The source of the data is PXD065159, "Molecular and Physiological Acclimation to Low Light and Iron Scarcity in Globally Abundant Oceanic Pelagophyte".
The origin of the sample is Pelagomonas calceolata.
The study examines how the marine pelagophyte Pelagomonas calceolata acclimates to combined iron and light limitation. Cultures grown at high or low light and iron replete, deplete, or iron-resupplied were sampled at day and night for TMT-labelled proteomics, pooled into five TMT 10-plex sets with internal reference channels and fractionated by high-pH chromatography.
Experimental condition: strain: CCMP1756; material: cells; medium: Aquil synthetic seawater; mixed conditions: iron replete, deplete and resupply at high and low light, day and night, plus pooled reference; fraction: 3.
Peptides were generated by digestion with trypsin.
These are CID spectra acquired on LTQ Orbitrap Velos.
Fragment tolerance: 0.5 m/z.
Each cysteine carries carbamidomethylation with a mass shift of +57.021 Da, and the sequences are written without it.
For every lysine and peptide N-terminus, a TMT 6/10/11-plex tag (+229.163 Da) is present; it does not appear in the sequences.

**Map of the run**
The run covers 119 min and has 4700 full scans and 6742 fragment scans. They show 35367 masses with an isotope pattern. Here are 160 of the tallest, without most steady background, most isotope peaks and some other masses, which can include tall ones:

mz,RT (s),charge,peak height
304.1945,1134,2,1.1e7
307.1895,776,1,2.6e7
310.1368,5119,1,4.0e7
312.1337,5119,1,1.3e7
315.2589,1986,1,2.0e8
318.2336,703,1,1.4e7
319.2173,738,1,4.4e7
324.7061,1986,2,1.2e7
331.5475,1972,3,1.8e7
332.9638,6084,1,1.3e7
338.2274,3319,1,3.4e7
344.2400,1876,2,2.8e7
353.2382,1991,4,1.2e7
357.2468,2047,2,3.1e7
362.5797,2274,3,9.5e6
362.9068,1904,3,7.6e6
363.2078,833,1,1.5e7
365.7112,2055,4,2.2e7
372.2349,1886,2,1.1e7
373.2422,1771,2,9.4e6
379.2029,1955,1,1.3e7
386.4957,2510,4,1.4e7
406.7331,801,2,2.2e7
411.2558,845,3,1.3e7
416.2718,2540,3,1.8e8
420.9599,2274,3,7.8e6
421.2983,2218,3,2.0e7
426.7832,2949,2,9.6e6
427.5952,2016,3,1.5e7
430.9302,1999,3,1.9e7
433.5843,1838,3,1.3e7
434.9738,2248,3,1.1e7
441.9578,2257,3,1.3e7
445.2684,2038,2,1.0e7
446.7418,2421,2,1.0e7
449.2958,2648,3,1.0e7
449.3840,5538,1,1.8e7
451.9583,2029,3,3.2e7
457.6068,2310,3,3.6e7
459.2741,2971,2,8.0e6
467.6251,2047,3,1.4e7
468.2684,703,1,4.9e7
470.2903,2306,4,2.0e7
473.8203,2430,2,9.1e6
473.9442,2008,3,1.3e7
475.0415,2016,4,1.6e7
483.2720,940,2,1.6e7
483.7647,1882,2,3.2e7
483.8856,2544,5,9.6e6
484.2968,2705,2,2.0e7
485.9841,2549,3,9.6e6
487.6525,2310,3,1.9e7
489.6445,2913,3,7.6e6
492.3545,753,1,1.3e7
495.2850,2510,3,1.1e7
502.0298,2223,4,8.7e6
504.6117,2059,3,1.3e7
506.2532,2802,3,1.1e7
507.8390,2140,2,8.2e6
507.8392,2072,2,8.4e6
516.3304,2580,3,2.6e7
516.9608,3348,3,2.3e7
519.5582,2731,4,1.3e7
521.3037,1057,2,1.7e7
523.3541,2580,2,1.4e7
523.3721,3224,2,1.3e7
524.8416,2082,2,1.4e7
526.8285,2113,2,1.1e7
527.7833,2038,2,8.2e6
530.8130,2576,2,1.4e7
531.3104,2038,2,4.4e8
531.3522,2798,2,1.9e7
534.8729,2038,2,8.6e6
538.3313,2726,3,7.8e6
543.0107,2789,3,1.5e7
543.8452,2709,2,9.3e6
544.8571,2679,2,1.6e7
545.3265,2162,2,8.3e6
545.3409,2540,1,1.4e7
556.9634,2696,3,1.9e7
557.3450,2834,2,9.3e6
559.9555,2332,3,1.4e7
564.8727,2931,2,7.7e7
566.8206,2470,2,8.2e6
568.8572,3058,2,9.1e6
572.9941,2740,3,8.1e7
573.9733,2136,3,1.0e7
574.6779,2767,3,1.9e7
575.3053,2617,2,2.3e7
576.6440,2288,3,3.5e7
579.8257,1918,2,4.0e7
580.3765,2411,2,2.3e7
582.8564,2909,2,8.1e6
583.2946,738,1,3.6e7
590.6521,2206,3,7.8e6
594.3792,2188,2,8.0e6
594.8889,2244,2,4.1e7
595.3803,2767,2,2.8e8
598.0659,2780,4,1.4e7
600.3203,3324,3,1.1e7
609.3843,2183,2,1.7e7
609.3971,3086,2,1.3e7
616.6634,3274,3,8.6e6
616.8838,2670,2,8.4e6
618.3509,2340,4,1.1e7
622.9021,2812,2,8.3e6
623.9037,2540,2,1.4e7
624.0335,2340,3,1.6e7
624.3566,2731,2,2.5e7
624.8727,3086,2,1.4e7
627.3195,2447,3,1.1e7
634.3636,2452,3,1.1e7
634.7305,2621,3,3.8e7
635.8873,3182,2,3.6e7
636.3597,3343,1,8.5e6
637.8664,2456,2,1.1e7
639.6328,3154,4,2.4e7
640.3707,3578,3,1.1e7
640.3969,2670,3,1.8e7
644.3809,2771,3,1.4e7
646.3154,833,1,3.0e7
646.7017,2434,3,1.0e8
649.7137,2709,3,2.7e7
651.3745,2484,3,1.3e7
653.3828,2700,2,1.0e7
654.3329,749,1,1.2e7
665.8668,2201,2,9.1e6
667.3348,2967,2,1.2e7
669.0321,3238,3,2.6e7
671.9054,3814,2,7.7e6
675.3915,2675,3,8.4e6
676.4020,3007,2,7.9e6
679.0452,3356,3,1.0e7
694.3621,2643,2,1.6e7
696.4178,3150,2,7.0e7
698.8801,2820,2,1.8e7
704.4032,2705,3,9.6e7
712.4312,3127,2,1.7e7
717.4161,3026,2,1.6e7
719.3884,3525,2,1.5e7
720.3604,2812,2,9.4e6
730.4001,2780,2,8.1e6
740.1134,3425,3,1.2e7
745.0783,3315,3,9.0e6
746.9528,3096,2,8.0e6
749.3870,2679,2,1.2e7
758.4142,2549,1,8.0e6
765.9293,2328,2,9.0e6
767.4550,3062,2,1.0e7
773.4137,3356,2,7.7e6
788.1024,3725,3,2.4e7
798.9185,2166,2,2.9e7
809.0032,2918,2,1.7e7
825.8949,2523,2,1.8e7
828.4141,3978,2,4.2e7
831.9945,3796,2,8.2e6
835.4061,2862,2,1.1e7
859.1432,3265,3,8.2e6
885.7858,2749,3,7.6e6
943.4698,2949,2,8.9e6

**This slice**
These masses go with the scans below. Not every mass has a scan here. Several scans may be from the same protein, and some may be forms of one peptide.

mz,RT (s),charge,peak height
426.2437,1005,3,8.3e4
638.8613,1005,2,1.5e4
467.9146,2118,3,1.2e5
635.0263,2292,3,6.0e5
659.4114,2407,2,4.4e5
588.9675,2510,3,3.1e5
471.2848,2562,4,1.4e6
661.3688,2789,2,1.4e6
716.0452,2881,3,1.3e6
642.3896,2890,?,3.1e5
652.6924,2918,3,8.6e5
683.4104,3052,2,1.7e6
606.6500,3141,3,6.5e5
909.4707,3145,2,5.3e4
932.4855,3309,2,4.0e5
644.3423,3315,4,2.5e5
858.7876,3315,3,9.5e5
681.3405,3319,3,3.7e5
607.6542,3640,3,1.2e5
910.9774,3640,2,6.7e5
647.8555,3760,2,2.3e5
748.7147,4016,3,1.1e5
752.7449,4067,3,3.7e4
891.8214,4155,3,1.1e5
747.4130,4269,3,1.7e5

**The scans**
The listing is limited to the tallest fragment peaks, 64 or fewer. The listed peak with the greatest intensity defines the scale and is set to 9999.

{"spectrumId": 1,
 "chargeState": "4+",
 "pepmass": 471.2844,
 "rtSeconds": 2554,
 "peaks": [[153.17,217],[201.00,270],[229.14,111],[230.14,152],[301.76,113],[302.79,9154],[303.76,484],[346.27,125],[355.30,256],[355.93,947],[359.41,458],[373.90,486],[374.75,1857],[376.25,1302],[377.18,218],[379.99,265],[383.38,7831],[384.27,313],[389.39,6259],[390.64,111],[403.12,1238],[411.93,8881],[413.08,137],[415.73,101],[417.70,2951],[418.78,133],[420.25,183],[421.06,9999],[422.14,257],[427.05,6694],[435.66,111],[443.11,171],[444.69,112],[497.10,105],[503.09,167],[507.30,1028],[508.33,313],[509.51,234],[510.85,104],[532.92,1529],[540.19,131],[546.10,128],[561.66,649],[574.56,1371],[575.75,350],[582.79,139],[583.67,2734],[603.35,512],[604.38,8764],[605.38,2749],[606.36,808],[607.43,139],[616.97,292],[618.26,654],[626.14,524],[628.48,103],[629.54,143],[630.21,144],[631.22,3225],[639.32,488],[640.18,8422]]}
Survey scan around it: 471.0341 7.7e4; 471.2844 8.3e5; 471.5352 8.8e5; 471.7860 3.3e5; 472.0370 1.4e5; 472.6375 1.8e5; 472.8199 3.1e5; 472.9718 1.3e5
Interpretation: none found

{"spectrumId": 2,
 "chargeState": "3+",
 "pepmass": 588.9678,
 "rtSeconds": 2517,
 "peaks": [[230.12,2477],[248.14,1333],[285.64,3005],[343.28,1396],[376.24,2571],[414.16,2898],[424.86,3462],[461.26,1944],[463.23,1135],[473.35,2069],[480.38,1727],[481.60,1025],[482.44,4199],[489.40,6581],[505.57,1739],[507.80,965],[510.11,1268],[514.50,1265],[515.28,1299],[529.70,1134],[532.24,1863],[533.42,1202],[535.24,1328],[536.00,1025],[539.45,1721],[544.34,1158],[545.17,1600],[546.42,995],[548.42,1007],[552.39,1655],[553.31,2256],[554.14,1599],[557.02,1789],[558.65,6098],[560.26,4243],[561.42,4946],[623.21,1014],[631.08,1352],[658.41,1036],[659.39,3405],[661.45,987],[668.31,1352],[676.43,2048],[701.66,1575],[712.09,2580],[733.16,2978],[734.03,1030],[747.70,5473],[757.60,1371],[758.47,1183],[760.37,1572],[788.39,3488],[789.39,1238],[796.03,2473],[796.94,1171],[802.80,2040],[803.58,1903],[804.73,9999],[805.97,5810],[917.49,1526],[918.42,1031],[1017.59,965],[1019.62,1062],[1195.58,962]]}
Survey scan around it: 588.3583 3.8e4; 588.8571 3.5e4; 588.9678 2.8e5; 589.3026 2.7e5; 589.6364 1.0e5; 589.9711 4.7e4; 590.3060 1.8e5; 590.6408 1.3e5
Interpretation: ACVVEEYDRAAPR
How sure: 0.99
Runners-up: none in contention
Assigned peaks:
489.40 → y8 2+
747.70 → b11 2+
560.26 → b3
788.39 → b5
424.86 → y7 2+
659.39 → b4
285.64 → y5 2+
733.16 → y12 2+
414.16 → y4
712.09 → b10 2+
796.03 → b12 2+
553.31 → y5-NH3
676.43 → b9 2+
461.26 → b2
532.24 → a3
760.37 → a5
917.49 → b6
343.28 → y3 or y6 2+
789.39 → b5 isotope
918.42 → b6 isotope
1195.58 → b8

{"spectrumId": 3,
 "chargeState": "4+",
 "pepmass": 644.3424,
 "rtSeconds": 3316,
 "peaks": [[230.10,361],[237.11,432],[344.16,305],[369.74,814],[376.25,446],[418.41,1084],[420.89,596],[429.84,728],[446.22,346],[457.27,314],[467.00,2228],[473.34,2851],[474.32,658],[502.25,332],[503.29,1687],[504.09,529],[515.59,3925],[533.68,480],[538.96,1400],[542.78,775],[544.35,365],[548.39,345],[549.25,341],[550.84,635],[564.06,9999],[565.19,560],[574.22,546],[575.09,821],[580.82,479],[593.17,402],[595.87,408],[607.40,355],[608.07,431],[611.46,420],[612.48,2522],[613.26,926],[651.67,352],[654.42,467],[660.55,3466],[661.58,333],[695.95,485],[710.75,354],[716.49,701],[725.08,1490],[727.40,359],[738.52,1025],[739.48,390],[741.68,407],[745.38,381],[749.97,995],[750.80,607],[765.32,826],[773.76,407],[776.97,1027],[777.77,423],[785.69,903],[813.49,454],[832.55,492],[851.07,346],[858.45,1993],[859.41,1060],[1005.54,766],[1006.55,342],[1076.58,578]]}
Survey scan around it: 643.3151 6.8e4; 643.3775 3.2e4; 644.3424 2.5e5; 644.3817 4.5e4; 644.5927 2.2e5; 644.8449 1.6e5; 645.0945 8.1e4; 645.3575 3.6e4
Interpretation: DTPDSLFANEEPPPPPPAPK
How sure: 0.99
Runners-up: none in contention
Assigned peaks:
564.06 → y9 2+
515.59 → y8 2+
660.55 → b10 2+
473.34 → y2
467.00 → y7 2+
858.45 → b6
503.29 → b7 2+
725.08 → b11 2+
538.96 → b8 2+
418.41 → y6 2+ or a2
859.41 → b6 isotope
738.52 → y5
749.97 → y12 2+
785.69 → y13 2+
369.74 → y5 2+
1005.54 → b7
474.32 → y2 isotope
1076.58 → b8
376.25 → y1
739.48 → y5 isotope
745.38 → b5
544.35 → y3
727.40 → b5-H2O
446.22 → b2
1006.55 → b7 isotope

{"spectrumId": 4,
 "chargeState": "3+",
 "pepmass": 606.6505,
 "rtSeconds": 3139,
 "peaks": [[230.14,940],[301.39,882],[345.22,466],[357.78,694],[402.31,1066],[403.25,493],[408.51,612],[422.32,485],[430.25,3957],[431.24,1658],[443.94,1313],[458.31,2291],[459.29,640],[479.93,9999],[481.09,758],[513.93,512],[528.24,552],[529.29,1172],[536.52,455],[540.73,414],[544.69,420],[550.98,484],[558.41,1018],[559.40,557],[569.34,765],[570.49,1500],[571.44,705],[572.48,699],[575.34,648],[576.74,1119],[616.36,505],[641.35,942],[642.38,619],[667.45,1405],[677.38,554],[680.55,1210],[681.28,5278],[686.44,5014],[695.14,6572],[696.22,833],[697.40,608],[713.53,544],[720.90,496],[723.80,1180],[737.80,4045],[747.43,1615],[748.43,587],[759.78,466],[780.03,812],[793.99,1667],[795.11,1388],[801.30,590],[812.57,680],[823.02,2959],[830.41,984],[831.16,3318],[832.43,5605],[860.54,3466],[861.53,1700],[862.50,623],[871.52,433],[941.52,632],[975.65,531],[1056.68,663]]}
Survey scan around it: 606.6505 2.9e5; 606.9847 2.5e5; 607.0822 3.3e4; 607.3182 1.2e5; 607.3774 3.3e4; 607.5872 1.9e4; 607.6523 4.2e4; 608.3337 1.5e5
Interpretation: AEQREDLCELLGR
How sure: 0.99
Runners-up: none in contention
Assigned peaks:
479.93 → b6 2+
695.14 → y11 2+
681.28 → b9 2+
737.80 → b10 2+
430.25 → b2
860.54 → y7
458.31 → y4
861.53 → y7 isotope
793.99 → b11 2+
747.43 → y6
402.31 → a2
558.41 → b3
301.39 → b1
569.34 → y5-H2O
357.78 → b4 2+
459.29 → y4 isotope
941.52 → b6-NH3
748.43 → y6 isotope
975.65 → y8
616.36 → b8 2+
345.22 → y3
536.52 → b7 2+

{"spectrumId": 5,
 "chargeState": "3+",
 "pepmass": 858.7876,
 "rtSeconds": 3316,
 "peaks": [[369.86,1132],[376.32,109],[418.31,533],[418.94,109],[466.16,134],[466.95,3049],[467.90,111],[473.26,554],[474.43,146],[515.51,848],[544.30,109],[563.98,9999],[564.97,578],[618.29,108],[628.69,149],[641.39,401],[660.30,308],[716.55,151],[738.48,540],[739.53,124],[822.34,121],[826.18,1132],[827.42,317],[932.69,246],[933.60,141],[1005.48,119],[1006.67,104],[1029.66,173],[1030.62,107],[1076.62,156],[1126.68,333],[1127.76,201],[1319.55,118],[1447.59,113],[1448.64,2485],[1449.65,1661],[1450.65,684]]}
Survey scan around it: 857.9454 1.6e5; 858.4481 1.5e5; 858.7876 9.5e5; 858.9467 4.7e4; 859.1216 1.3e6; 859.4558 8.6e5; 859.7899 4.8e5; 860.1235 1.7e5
The same neutral mass as scan 3, at another charge and at about the same time. Recurring here: that scan's b10 2+, y1, y2, y5, y5 2+, y7 2+, y8 2+ and y9 2+.
Interpretation: DTPDSLFANEEPPPPPPAPK
How sure: 0.99
Runners-up: none in contention
Assigned peaks:
563.98 → y9 2+
466.95 → y7 2+
1448.64 → b11
1449.65 → b11 isotope
369.86 → y5 2+
515.51 → y8 2+
473.26 → y2
738.48 → y5
641.39 → y4
1126.68 → y9
660.30 → b10 2+
932.69 → y7
1127.76 → y9 isotope
1029.66 → y8
474.43 → y2 isotope
933.60 → y7 isotope
739.53 → y5 isotope
1005.48 → b7
376.32 → y1
1030.62 → y8 isotope

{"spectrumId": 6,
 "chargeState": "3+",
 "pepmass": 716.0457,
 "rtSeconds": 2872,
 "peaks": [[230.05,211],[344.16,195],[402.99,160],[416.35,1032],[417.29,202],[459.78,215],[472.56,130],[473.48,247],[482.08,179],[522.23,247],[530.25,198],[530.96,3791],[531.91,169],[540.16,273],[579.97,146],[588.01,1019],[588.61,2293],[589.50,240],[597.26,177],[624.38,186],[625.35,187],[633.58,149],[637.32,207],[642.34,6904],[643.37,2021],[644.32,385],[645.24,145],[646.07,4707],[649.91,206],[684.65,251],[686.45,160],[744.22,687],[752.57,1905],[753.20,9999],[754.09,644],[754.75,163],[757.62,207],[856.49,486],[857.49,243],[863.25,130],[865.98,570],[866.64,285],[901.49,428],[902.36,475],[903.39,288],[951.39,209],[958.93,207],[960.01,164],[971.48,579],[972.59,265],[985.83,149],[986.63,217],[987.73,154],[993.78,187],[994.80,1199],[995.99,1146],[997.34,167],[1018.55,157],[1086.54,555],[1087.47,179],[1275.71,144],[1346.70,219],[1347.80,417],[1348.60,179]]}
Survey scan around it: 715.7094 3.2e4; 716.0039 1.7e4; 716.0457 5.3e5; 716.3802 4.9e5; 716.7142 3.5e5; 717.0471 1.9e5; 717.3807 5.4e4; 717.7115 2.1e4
Interpretation: NMKLDDDVDPEAVAR
How sure: 0.99
Runners-up: none in contention
Assigned peaks:
753.20 → b9 2+
642.34 → y6
646.07 → b7 2+
530.96 → b5 2+
588.61 → b6 2+
643.37 → y6 isotope
416.35 → y4
971.48 → y9
865.98 → b11 2+
1086.54 → y10
856.49 → y8
901.49 → b12 2+
972.59 → y9 isotope
473.48 → b4 2+
857.49 → y8 isotope
986.63 → b14 2+
417.29 → y4 isotope
1087.47 → y10 isotope

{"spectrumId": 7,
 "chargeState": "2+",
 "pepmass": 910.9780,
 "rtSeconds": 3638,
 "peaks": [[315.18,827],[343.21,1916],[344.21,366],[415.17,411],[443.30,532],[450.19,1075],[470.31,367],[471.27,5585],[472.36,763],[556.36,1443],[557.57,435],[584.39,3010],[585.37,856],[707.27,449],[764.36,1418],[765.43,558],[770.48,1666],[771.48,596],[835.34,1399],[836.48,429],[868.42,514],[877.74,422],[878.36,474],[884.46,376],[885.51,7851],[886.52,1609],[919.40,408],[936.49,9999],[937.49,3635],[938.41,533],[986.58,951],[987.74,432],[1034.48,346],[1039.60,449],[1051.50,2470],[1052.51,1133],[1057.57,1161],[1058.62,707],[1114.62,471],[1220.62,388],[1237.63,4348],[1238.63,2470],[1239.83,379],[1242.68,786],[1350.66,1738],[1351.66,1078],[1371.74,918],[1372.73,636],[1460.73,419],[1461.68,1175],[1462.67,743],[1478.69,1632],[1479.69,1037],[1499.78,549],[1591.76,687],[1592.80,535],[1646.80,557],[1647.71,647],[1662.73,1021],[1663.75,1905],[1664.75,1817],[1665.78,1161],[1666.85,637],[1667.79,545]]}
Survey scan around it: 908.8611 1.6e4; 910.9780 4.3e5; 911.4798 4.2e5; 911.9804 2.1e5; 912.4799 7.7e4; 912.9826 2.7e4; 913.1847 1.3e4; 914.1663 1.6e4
Interpretation: LQIWDTAGQEQFR
How sure: 0.99
Runners-up: none in contention
Assigned peaks:
936.49 → y8
885.51 → b5
471.27 → b2
1237.63 → y10
937.49 → y8 isotope
584.39 → b3
1051.50 → y9
1238.63 → y10 isotope
343.21 → b1
1350.66 → y11
770.48 → b4
1478.69 → y12
886.52 → b5 isotope
556.36 → a3
764.36 → y6
835.34 → y7
1461.68 → y12-NH3
1057.57 → b7
1052.51 → y9 isotope
1351.66 → y11 isotope
450.19 → y3
1479.69 → y12 isotope
986.58 → b6
1371.74 → b10
585.37 → b3 isotope
315.18 → a1
1242.68 → b9
472.36 → b2 isotope
1462.67 → y12-NH3 isotope
1058.62 → b7 isotope
1647.71 → b12 isotope
1372.73 → b10 isotope
771.48 → b4 isotope
765.43 → y6 isotope
1646.80 → b12
1499.78 → b11
443.30 → a2
868.42 → b5-NH3
1114.62 → b8
707.27 → y5
1039.60 → b7-H2O
987.74 → b6 isotope
836.48 → y7 isotope
1460.73 → y12-H2O
919.40 → y8-NH3
1220.62 → y10-NH3
1034.48 → y9-NH3

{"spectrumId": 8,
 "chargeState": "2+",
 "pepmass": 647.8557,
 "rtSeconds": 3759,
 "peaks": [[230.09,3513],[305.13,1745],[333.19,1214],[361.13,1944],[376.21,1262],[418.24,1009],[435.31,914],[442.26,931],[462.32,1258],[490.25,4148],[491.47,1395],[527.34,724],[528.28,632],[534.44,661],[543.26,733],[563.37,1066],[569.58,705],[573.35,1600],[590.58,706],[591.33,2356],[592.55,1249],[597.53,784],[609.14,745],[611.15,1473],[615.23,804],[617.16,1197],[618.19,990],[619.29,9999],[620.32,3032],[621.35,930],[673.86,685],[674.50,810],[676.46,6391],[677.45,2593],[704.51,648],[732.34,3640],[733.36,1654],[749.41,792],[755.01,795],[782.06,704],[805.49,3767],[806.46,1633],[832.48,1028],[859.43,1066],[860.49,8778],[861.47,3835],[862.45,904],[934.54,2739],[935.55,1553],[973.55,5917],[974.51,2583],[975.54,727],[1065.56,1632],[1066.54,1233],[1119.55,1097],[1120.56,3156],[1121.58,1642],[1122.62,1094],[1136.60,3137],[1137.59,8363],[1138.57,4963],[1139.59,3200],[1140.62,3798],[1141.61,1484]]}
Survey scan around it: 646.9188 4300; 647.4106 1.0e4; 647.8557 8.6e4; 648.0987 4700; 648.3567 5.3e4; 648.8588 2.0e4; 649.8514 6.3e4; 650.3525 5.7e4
Interpretation: MEELQLFR
How sure: 0.99
Runners-up: none in contention
Assigned peaks:
619.29 → b3
860.49 → b5
676.46 → y5
973.55 → b6
490.25 → b2
861.47 → b5 isotope
805.49 → y6
732.34 → b4
1120.56 → b7
620.32 → b3 isotope
934.54 → y7
677.45 → y5 isotope
974.51 → b6 isotope
591.33 → a3
361.13 → b1
305.13 → y2-NH3
733.36 → b4 isotope
1121.58 → b7 isotope
806.46 → y6 isotope
935.55 → y7 isotope
462.32 → a2
333.19 → a1
563.37 → y4
832.48 → a5
418.24 → y3-NH3
435.31 → y3
704.51 → a4

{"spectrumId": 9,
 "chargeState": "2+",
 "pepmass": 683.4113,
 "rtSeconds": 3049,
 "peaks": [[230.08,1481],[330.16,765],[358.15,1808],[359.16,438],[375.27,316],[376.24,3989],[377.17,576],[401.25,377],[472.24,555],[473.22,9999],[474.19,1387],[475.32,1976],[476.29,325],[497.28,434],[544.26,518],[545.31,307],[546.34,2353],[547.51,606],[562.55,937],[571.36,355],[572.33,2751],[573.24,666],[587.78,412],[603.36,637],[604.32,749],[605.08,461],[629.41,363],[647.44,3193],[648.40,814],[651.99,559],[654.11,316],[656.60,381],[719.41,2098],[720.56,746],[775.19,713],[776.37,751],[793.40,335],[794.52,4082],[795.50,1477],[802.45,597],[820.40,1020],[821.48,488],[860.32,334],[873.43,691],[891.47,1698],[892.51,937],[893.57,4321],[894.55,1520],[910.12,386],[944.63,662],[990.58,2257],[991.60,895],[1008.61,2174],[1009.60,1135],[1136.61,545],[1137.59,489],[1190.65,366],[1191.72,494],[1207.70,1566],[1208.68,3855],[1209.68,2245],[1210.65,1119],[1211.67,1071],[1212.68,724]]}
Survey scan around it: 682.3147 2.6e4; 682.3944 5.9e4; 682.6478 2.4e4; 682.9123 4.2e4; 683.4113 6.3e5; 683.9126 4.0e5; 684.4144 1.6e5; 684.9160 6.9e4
Interpretation: QDVFTAVK
How sure: 0.99
Runners-up: none in contention
Assigned peaks:
473.22 → b2
893.57 → y6
794.52 → y5
376.24 → y1
647.44 → y4
572.33 → b3
546.34 → y3
990.58 → b7
1008.61 → y7
719.41 → b4
475.32 → y2
358.15 → b1
891.47 → b6
894.55 → y6 isotope
795.50 → y5 isotope
474.19 → b2 isotope
1009.60 → y7 isotope
820.40 → b5
892.51 → b6 isotope
648.40 → y4 isotope
330.16 → a1
720.56 → b4 isotope
873.43 → b6-H2O
573.24 → b3 isotope
547.51 → y3 isotope
802.45 → b5-H2O
377.17 → y1 isotope
544.26 → a3
821.48 → b5 isotope
629.41 → y4-H2O
476.29 → y2 isotope

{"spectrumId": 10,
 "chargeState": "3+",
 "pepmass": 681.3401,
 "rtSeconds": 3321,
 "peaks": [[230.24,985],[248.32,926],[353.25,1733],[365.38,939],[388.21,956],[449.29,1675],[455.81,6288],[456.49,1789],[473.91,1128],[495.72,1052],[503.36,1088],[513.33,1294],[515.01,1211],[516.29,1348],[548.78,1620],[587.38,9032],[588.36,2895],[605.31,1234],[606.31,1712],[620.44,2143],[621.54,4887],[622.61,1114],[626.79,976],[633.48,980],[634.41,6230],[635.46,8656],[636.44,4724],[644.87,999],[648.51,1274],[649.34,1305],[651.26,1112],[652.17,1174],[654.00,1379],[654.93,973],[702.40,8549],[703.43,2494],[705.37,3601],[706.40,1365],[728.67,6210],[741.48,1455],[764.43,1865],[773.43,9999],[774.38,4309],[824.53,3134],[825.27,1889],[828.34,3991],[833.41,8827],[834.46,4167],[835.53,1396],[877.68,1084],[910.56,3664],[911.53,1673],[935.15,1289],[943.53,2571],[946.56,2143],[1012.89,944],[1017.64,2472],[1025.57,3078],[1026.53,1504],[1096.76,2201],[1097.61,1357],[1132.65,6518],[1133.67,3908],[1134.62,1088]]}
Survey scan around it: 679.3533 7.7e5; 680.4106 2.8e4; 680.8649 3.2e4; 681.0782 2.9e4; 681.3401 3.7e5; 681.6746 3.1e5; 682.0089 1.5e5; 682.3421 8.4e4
Interpretation: SWMAQIADHADAQVNR
How sure: 0.99
Runners-up: none in contention
Assigned peaks:
773.43 → y7
587.38 → y5
833.41 → b5
635.46 → b9 2+
702.40 → y6
1132.65 → b8
455.81 → y8 2+
634.41 → b3
728.67 → b11 2+
774.38 → y7 isotope
834.46 → b5 isotope
828.34 → b13 2+
1133.67 → b8 isotope
910.56 → y8
1025.57 → y9
588.36 → y5 isotope
703.43 → y6 isotope
1017.64 → b7
946.56 → b6
911.53 → y8 isotope
548.78 → y10 2+
1026.53 → y9 isotope
516.29 → y4
513.33 → y9 2+
605.31 → y11 2+
503.36 → b2
877.68 → b14 2+
388.21 → y3

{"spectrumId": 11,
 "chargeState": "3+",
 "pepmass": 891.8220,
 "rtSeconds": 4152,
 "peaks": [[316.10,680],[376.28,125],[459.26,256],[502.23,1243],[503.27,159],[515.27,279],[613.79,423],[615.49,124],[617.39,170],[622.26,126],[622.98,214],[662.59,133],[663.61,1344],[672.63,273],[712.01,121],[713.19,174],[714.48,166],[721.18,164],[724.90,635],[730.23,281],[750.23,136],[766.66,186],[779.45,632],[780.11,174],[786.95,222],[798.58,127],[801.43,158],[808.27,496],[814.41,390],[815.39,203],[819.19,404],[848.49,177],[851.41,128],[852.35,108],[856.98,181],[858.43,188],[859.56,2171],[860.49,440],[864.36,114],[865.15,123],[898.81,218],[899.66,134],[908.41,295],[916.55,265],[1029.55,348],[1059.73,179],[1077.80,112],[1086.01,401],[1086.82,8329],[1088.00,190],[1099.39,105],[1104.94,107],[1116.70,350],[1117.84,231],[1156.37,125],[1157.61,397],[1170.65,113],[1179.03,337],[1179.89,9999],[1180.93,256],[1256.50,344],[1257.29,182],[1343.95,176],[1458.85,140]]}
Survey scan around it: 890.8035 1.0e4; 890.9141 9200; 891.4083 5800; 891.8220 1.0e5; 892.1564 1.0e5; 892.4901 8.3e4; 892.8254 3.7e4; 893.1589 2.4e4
Interpretation: QTPSASDLQSVDVGSLKWPSL
How sure: 0.99
Runners-up: none in contention
Assigned peaks:
1179.89 → b18 2+
1086.82 → b17 2+
859.56 → y5
663.61 → b11-H2O 2+
502.23 → y4
316.10 → y3
779.45 → b13 2+
860.49 → y5 isotope
613.79 → b10-H2O 2+
1157.61 → b9
1116.70 → y8
1029.55 → b8
515.27 → b8 2+
672.63 → b11 2+
916.55 → b7
459.26 → b2
1117.84 → y8 isotope
622.98 → b10 2+
503.27 → y4 isotope

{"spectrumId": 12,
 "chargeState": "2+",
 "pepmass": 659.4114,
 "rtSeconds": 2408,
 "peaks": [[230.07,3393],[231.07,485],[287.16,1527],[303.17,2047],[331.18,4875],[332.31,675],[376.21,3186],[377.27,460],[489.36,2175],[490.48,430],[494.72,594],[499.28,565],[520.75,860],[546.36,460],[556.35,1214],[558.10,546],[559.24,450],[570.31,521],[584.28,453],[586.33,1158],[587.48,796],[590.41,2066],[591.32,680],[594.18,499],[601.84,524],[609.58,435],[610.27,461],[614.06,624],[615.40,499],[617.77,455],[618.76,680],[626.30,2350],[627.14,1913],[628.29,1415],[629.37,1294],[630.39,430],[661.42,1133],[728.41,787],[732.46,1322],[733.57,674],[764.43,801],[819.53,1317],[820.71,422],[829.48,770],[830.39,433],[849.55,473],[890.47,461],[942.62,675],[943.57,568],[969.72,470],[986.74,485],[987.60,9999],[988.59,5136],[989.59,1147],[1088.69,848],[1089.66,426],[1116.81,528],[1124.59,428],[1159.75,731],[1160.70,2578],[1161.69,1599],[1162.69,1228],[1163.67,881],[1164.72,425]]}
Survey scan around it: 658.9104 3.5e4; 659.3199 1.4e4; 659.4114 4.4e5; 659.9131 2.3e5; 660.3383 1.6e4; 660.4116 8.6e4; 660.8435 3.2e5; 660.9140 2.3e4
Interpretation: TPASAATLK
How sure: 0.99
Runners-up: none in contention
Assigned peaks:
987.60 → y8
988.59 → y8 isotope
331.18 → b1
376.21 → y1
489.36 → y2
590.41 → y3
303.17 → a1
732.46 → y5
819.53 → y6
586.33 → b4
661.42 → y4
728.41 → b6
829.48 → b7
591.32 → y3 isotope
942.62 → b8
733.57 → y5 isotope
499.28 → b3
890.47 → y7
377.27 → y1 isotope
830.39 → b7 isotope
490.48 → y2 isotope
820.71 → y6 isotope

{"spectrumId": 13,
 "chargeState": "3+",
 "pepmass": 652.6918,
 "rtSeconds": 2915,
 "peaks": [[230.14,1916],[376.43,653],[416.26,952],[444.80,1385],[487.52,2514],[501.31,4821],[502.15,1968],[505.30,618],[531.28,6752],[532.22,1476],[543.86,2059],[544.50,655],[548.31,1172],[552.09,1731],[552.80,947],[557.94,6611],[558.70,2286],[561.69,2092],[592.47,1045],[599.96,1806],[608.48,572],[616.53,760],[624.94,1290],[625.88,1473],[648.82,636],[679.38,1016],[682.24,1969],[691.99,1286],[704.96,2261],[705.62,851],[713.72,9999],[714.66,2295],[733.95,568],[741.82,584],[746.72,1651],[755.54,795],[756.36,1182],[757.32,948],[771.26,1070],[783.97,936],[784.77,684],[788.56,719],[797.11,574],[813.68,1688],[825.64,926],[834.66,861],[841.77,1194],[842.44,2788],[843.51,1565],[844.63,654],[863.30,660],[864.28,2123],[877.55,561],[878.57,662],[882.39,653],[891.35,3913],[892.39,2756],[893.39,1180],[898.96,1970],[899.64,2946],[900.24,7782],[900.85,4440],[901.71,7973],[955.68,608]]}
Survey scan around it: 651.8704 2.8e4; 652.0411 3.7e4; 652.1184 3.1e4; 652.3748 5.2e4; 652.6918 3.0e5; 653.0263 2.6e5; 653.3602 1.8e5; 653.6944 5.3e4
Interpretation: GEDKLIYMTGTNR
How sure: 0.99
Runners-up: none in contention
Assigned peaks:
713.72 → y10 2+
531.28 → b3
557.94 → b6 2+
501.31 → b5 2+
891.35 → b12 2+
842.44 → y7
843.51 → y7 isotope
532.22 → b3 isotope
444.80 → b4 2+
548.31 → y5
771.26 → y11 2+
679.38 → y6
416.26 → b2
783.97 → b10 2+
825.64 → b11-H2O 2+
834.66 → b11 2+
755.54 → b9 2+

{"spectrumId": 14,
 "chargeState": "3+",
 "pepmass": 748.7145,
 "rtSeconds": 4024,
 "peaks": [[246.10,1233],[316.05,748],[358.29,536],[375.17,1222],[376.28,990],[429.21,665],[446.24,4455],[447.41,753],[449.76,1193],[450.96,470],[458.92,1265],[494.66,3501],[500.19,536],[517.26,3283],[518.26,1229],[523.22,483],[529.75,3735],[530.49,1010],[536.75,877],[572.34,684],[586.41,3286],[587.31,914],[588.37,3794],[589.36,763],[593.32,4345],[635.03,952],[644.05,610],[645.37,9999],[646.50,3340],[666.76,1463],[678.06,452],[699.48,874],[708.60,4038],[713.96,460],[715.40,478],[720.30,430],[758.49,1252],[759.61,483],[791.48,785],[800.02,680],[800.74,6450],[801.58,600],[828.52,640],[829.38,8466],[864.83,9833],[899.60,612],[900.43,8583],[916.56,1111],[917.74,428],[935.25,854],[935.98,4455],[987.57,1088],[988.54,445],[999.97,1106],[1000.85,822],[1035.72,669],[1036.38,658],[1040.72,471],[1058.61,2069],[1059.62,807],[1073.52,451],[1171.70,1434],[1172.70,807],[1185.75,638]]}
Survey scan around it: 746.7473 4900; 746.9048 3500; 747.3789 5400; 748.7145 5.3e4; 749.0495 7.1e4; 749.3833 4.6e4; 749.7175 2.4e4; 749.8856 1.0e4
Interpretation: VDGAGDTAAALDEALGAAAEAR
How sure: 0.99
Runners-up: none in contention
Assigned peaks:
645.37 → y7
864.83 → b17 2+
900.43 → b18 2+
829.38 → y9 or b16 2+
800.74 → b15 2+
446.24 → y4
708.60 → b13 2+
588.37 → y6
646.50 → y7 isotope
586.41 → b11 2+
517.26 → y5
1058.61 → b10
1171.70 → b11
458.92 → b8 2+
758.49 → y8
246.10 → y2
518.26 → y5 isotope
375.17 → y3
916.56 → b8
999.97 → b20 2+
987.57 → b9
635.03 → b12-H2O 2+
699.48 → b13-H2O 2+
1059.62 → b10 isotope
1172.70 → b11 isotope
791.48 → b15-H2O 2+
589.36 → y6 isotope
447.41 → y4 isotope
572.34 → b4
1035.72 → b21 2+
429.21 → y4-NH3
644.05 → b12 2+
358.29 → y3-NH3
500.19 → y5-NH3
759.61 → y8 isotope
1073.52 → y11
988.54 → b9 isotope
917.74 → b8 isotope

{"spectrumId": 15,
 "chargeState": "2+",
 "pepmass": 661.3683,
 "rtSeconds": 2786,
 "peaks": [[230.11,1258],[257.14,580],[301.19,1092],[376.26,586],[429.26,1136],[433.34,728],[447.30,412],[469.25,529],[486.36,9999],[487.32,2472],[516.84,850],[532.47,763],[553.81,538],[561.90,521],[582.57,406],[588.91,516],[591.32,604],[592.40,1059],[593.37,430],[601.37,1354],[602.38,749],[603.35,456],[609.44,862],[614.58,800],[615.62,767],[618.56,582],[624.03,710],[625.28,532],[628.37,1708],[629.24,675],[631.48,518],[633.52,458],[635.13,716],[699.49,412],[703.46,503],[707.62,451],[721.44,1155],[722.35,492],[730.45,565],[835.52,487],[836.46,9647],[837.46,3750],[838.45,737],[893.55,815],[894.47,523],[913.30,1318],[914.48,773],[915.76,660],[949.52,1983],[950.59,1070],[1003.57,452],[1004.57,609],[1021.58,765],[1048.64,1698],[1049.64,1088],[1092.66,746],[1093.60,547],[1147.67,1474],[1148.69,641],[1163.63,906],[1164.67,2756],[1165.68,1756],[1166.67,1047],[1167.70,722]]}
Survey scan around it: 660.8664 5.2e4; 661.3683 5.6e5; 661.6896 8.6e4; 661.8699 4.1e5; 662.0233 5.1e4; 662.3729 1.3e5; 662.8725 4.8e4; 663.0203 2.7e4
Interpretation: AQYEDIVVR
How sure: 0.99
Runners-up: none in contention
Assigned peaks:
486.36 → y4
836.46 → b5
837.46 → b5 isotope
487.32 → y4 isotope
949.52 → b6
1048.64 → b7
1147.67 → b8
601.37 → y5
721.44 → b4
429.26 → b2
301.19 → b1 or y5 2+
1049.64 → b7 isotope
950.59 → b6 isotope
592.40 → b3
893.55 → y7
1021.58 → y8
1148.69 → b8 isotope
1004.57 → y8-NH3
257.14 → y2-NH3
730.45 → y6
894.47 → y7 isotope
703.46 → b4-H2O
722.35 → b4 isotope
1003.57 → y8-H2O
593.37 → b3 isotope
447.30 → y7 2+

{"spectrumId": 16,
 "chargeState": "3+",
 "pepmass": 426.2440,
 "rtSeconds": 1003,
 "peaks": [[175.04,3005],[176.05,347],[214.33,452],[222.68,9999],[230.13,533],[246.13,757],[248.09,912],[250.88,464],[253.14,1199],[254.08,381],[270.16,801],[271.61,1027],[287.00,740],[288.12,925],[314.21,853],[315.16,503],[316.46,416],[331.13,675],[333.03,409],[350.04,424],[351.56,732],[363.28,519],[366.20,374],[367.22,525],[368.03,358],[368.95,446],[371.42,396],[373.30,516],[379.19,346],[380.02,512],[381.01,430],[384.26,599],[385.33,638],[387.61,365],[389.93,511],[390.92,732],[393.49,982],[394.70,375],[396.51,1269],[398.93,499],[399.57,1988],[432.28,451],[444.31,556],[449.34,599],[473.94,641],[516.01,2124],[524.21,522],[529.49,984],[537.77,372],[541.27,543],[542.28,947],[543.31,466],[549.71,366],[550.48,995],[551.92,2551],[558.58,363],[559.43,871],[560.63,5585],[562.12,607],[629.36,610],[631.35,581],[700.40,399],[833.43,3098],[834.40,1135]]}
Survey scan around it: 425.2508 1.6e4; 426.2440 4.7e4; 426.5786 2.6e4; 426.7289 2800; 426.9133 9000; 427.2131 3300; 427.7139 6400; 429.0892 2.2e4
Interpretation: TTQASDIRR
How sure: 0.99
Runners-up: none in contention
Assigned peaks:
222.68 → y3 2+
833.43 → b6
175.04 → y1
551.92 → b8 2+
834.40 → b6 isotope
542.28 → b3-H2O or y4-NH3
559.43 → y4
314.21 → y2-NH3
631.35 → b4
444.31 → y3
432.28 → b2

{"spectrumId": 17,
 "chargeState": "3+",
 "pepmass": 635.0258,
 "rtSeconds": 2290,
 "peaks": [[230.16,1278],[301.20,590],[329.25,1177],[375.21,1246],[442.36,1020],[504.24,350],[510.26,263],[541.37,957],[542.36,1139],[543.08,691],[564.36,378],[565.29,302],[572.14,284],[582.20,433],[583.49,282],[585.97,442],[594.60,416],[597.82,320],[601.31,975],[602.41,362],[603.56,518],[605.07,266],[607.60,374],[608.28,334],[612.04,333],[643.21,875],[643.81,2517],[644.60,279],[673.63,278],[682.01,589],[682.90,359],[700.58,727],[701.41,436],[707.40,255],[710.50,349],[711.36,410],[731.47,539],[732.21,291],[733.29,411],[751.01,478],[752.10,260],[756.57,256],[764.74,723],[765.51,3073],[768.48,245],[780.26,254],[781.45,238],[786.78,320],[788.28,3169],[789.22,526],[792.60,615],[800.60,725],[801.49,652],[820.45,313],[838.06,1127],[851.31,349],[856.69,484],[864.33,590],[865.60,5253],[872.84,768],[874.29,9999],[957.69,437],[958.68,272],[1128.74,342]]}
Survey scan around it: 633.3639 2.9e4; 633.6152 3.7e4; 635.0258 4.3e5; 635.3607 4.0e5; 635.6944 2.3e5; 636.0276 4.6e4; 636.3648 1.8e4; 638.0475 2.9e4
Interpretation: VLVANKSDNEAER
How sure: 0.98
Runners-up: none in contention
Assigned peaks:
788.28 → y12 2+
643.81 → b8 2+
375.21 → y3
329.25 → b1
542.36 → b6 2+
442.36 → b2
601.31 → y5-NH3
541.37 → b3
700.58 → b9 2+
800.60 → b11 2+
301.20 → a1
682.01 → y10 2+
731.47 → y11 2+
585.97 → b7 2+
733.29 → y6
602.41 → y5-NH3 isotope
504.24 → y4
820.45 → y7

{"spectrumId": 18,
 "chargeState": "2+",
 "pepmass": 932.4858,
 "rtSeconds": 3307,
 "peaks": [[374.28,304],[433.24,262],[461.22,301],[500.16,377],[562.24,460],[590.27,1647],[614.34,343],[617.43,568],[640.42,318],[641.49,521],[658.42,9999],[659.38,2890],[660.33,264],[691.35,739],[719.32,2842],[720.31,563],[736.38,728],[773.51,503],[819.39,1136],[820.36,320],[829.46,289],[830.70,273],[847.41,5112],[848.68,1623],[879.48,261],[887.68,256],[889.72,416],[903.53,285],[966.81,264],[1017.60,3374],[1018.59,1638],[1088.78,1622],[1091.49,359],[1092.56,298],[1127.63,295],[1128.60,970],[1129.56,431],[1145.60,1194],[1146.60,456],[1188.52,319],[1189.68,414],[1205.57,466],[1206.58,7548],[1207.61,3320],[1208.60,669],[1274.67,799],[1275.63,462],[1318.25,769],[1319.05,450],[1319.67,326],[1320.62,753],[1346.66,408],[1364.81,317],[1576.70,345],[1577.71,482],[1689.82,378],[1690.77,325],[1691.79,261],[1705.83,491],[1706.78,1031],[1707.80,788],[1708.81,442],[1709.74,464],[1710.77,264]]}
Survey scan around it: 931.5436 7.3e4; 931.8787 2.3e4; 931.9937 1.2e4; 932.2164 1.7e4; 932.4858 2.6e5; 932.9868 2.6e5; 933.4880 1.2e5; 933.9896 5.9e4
Interpretation: GSSEEQPFDGTIVLR
How sure: 0.99
Runners-up: none in contention
Assigned peaks:
658.42 → y6
1206.58 → b9
847.41 → b6
1017.60 → y9
1207.61 → b9 isotope
659.38 → y6 isotope
719.32 → b5
590.27 → b4
1018.59 → y9 isotope
1145.60 → y10
819.39 → a6
1128.60 → y10-NH3
1274.67 → y11
691.35 → a5
720.31 → b5 isotope
641.49 → y6-NH3
773.51 → y7
1577.71 → y14
1275.63 → y11 isotope
562.24 → a4
1146.60 → y10 isotope
1129.56 → y10-NH3 isotope
1346.66 → b11-H2O
1689.82 → b14
1091.49 → b8
1576.70 → b13
1690.77 → b14 isotope
1188.52 → b9-H2O
640.42 → y6-H2O
374.28 → b2
461.22 → b3
1092.56 → b8 isotope
1127.63 → y10-H2O
829.46 → b6-H2O
903.53 → y8-NH3
433.24 → a3

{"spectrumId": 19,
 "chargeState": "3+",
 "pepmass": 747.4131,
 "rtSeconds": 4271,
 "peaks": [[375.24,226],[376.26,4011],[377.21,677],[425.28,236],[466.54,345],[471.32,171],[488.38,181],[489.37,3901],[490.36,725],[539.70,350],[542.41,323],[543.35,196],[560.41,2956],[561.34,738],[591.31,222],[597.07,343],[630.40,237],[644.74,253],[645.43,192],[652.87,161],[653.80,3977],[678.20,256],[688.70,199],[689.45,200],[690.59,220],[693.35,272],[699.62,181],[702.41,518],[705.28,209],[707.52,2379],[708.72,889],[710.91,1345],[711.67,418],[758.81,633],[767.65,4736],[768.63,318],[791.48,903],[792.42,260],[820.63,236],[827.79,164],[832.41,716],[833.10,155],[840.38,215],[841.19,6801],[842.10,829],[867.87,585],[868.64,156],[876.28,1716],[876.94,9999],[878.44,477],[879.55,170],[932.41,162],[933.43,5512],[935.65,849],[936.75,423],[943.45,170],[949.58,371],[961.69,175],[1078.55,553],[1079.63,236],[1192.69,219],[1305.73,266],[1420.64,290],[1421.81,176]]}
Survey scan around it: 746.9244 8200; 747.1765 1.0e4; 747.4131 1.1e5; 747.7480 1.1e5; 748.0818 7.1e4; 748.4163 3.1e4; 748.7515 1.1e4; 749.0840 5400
Interpretation: TMESLSAENIDLFALK
How sure: 0.99
Runners-up: none in contention
Assigned peaks:
876.94 → b14 2+
841.19 → b13 2+
933.43 → b15 2+
767.65 → b12 2+
376.26 → y1
653.80 → b10 2+
489.37 → y2
560.41 → y3
707.52 → y4
710.91 → b11 2+
791.48 → b5
708.72 → y4 isotope
935.65 → y6
561.34 → y3 isotope
490.36 → y2 isotope
377.21 → y1 isotope
1078.55 → b8
878.44 → b6
936.75 → y6 isotope
949.58 → b7
539.70 → b8 2+
542.41 → y3-H2O
1420.64 → b11
1305.73 → b10
792.42 → b5 isotope
820.63 → y5
1079.63 → b8 isotope
591.31 → b3
1192.69 → b9
689.45 → y4-H2O
1421.81 → b11 isotope
879.55 → b6 isotope

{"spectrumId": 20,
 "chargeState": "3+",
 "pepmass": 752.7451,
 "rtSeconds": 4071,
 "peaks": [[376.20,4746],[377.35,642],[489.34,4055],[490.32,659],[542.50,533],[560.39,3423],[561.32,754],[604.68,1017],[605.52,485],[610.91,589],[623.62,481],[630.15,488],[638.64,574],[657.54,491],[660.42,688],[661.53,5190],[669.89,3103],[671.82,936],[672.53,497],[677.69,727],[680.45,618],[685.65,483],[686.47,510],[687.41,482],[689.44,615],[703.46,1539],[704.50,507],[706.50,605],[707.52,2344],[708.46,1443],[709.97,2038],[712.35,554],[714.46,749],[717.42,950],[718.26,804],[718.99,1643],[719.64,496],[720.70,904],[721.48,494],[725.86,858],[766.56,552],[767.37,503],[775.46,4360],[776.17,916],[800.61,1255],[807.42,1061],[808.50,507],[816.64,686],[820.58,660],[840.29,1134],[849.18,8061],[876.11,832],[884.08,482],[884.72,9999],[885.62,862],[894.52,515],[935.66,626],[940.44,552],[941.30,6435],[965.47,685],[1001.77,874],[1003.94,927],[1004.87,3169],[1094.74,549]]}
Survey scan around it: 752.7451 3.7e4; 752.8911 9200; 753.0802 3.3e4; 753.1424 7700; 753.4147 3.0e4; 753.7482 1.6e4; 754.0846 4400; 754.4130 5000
Against scan 19, this peptide measures about 16.00 Da heavier. The peaks in common include scan 19's y1, y2, y3, y4, y5 and y6. Shifted by that mass, divided by the ion's charge: that scan's b5 to 807.42, b6 to 894.52, b7 to 965.47, b10 2+ to 661.53, b11 2+ to 718.99.
Interpretation: TM[Oxidation]ESLSAENIDLFALK
How sure: 0.99
Runners-up: none in contention
Assigned peaks:
884.72 → b14 2+
849.18 → b13 2+
941.30 → b15 2+
661.53 → b10 2+
376.20 → y1
775.46 → b12 2+
489.34 → y2
560.39 → y3
707.52 → y4
709.97 → b11-H2O 2+
718.99 → b11 2+
807.42 → b5
604.68 → b9 2+
725.86 → y11 2+
561.32 → y3 isotope
965.47 → b7
820.58 → y5
490.32 → y2 isotope
377.35 → y1 isotope
935.66 → y6
689.44 → y4-H2O
894.52 → b6
808.50 → b5 isotope

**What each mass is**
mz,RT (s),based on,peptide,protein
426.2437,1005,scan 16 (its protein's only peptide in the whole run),TTQASDIRR,SRP9 domain-containing protein (A0A8J2X033) (rests on one peptide)
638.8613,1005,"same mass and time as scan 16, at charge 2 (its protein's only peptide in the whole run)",TTQASDIRR,SRP9 domain-containing protein (A0A8J2X033) (rests on one peptide)
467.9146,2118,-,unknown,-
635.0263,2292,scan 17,VLVANKSDNEAER,Ras-related protein Rab-1 (A0A7S3ZPN2)
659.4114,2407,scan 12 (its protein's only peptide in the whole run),TPASAATLK,aspartate--tRNA ligase (A0A8J2SW42) (rests on one peptide)
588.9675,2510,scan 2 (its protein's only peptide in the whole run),ACVVEEYDRAAPR,Branched-chain-amino-acid transaminase (A0A7S4A3F2) (rests on one peptide)
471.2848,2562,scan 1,unknown,-
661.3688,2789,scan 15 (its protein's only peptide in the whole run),AQYEDIVVR,PDZ domain-containing protein (A0A8J2SCY5) (rests on one peptide)
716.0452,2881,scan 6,NMKLDDDVDPEAVAR,Cell division cycle protein 48 (A0A8J2WV58)
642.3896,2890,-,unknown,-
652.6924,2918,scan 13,GEDKLIYMTGTNR,Uncharacterized protein (A0A8J2SCX6)
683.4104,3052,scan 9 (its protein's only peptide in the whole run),QDVFTAVK,Peroxisomal membrane protein MPV17 (A0A8J2SQQ0) (rests on one peptide)
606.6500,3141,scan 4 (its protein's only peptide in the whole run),AEQREDLCELLGR,Uncharacterized protein (A0A7S3ZQK3) (rests on one peptide)
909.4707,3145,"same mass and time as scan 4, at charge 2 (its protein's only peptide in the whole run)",AEQREDLCELLGR,Uncharacterized protein (A0A7S3ZQK3) (rests on one peptide)
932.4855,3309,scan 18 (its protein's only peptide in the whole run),GSSEEQPFDGTIVLR,peptidylprolyl isomerase (A0A8J2SU78) (rests on one peptide)
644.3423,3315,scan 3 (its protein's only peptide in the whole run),DTPDSLFANEEPPPPPPAPK,inorganic diphosphatase (A0A8J2SRR3) (rests on one peptide)
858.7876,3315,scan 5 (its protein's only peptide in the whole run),DTPDSLFANEEPPPPPPAPK,inorganic diphosphatase (A0A8J2SRR3) (rests on one peptide)
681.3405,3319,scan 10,SWMAQIADHADAQVNR,Ras-related protein Rab-1 (A0A7S3ZPN2)
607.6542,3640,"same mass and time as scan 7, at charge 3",LQIWDTAGQEQFR,Ras-related protein Rab-1 (A0A7S3ZPN2)
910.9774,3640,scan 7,LQIWDTAGQEQFR,Ras-related protein Rab-1 (A0A7S3ZPN2)
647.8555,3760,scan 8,MEELQLFR,Cell division cycle protein 48 (A0A8J2WV58)
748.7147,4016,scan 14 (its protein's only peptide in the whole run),VDGAGDTAAALDEALGAAAEAR,Exoribonuclease phosphorolytic domain-containing protein (A0A8J2WXY1) (rests on one peptide)
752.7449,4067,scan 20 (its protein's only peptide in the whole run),TM[Oxidation]ESLSAENIDLFALK,MIP18 family-like domain-containing protein (A0A8J2SEM6) (rests on one peptide)
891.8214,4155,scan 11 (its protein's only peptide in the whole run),QTPSASDLQSVDVGSLKWPSL,Uncharacterized protein (A0A8J2WVZ0) (rests on one peptide)
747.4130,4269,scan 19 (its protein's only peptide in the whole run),TMESLSAENIDLFALK,MIP18 family-like domain-containing protein (A0A8J2SEM6) (rests on one peptide)

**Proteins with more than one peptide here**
- Scans 6 and 8: 2 peptides of Cell division cycle protein 48 (PECAL_2P16270, A0A8J2WV58). These scans cover residues 37-44 and 377-391 of its 799 residues.
- Scans 7, 10 and 17: 3 peptides of Ras-related protein Rab-1 (PCAL00307_LOCUS5375, A0A7S3ZPN2). These scans cover residues 141-153 and 183-211 of its 282 residues.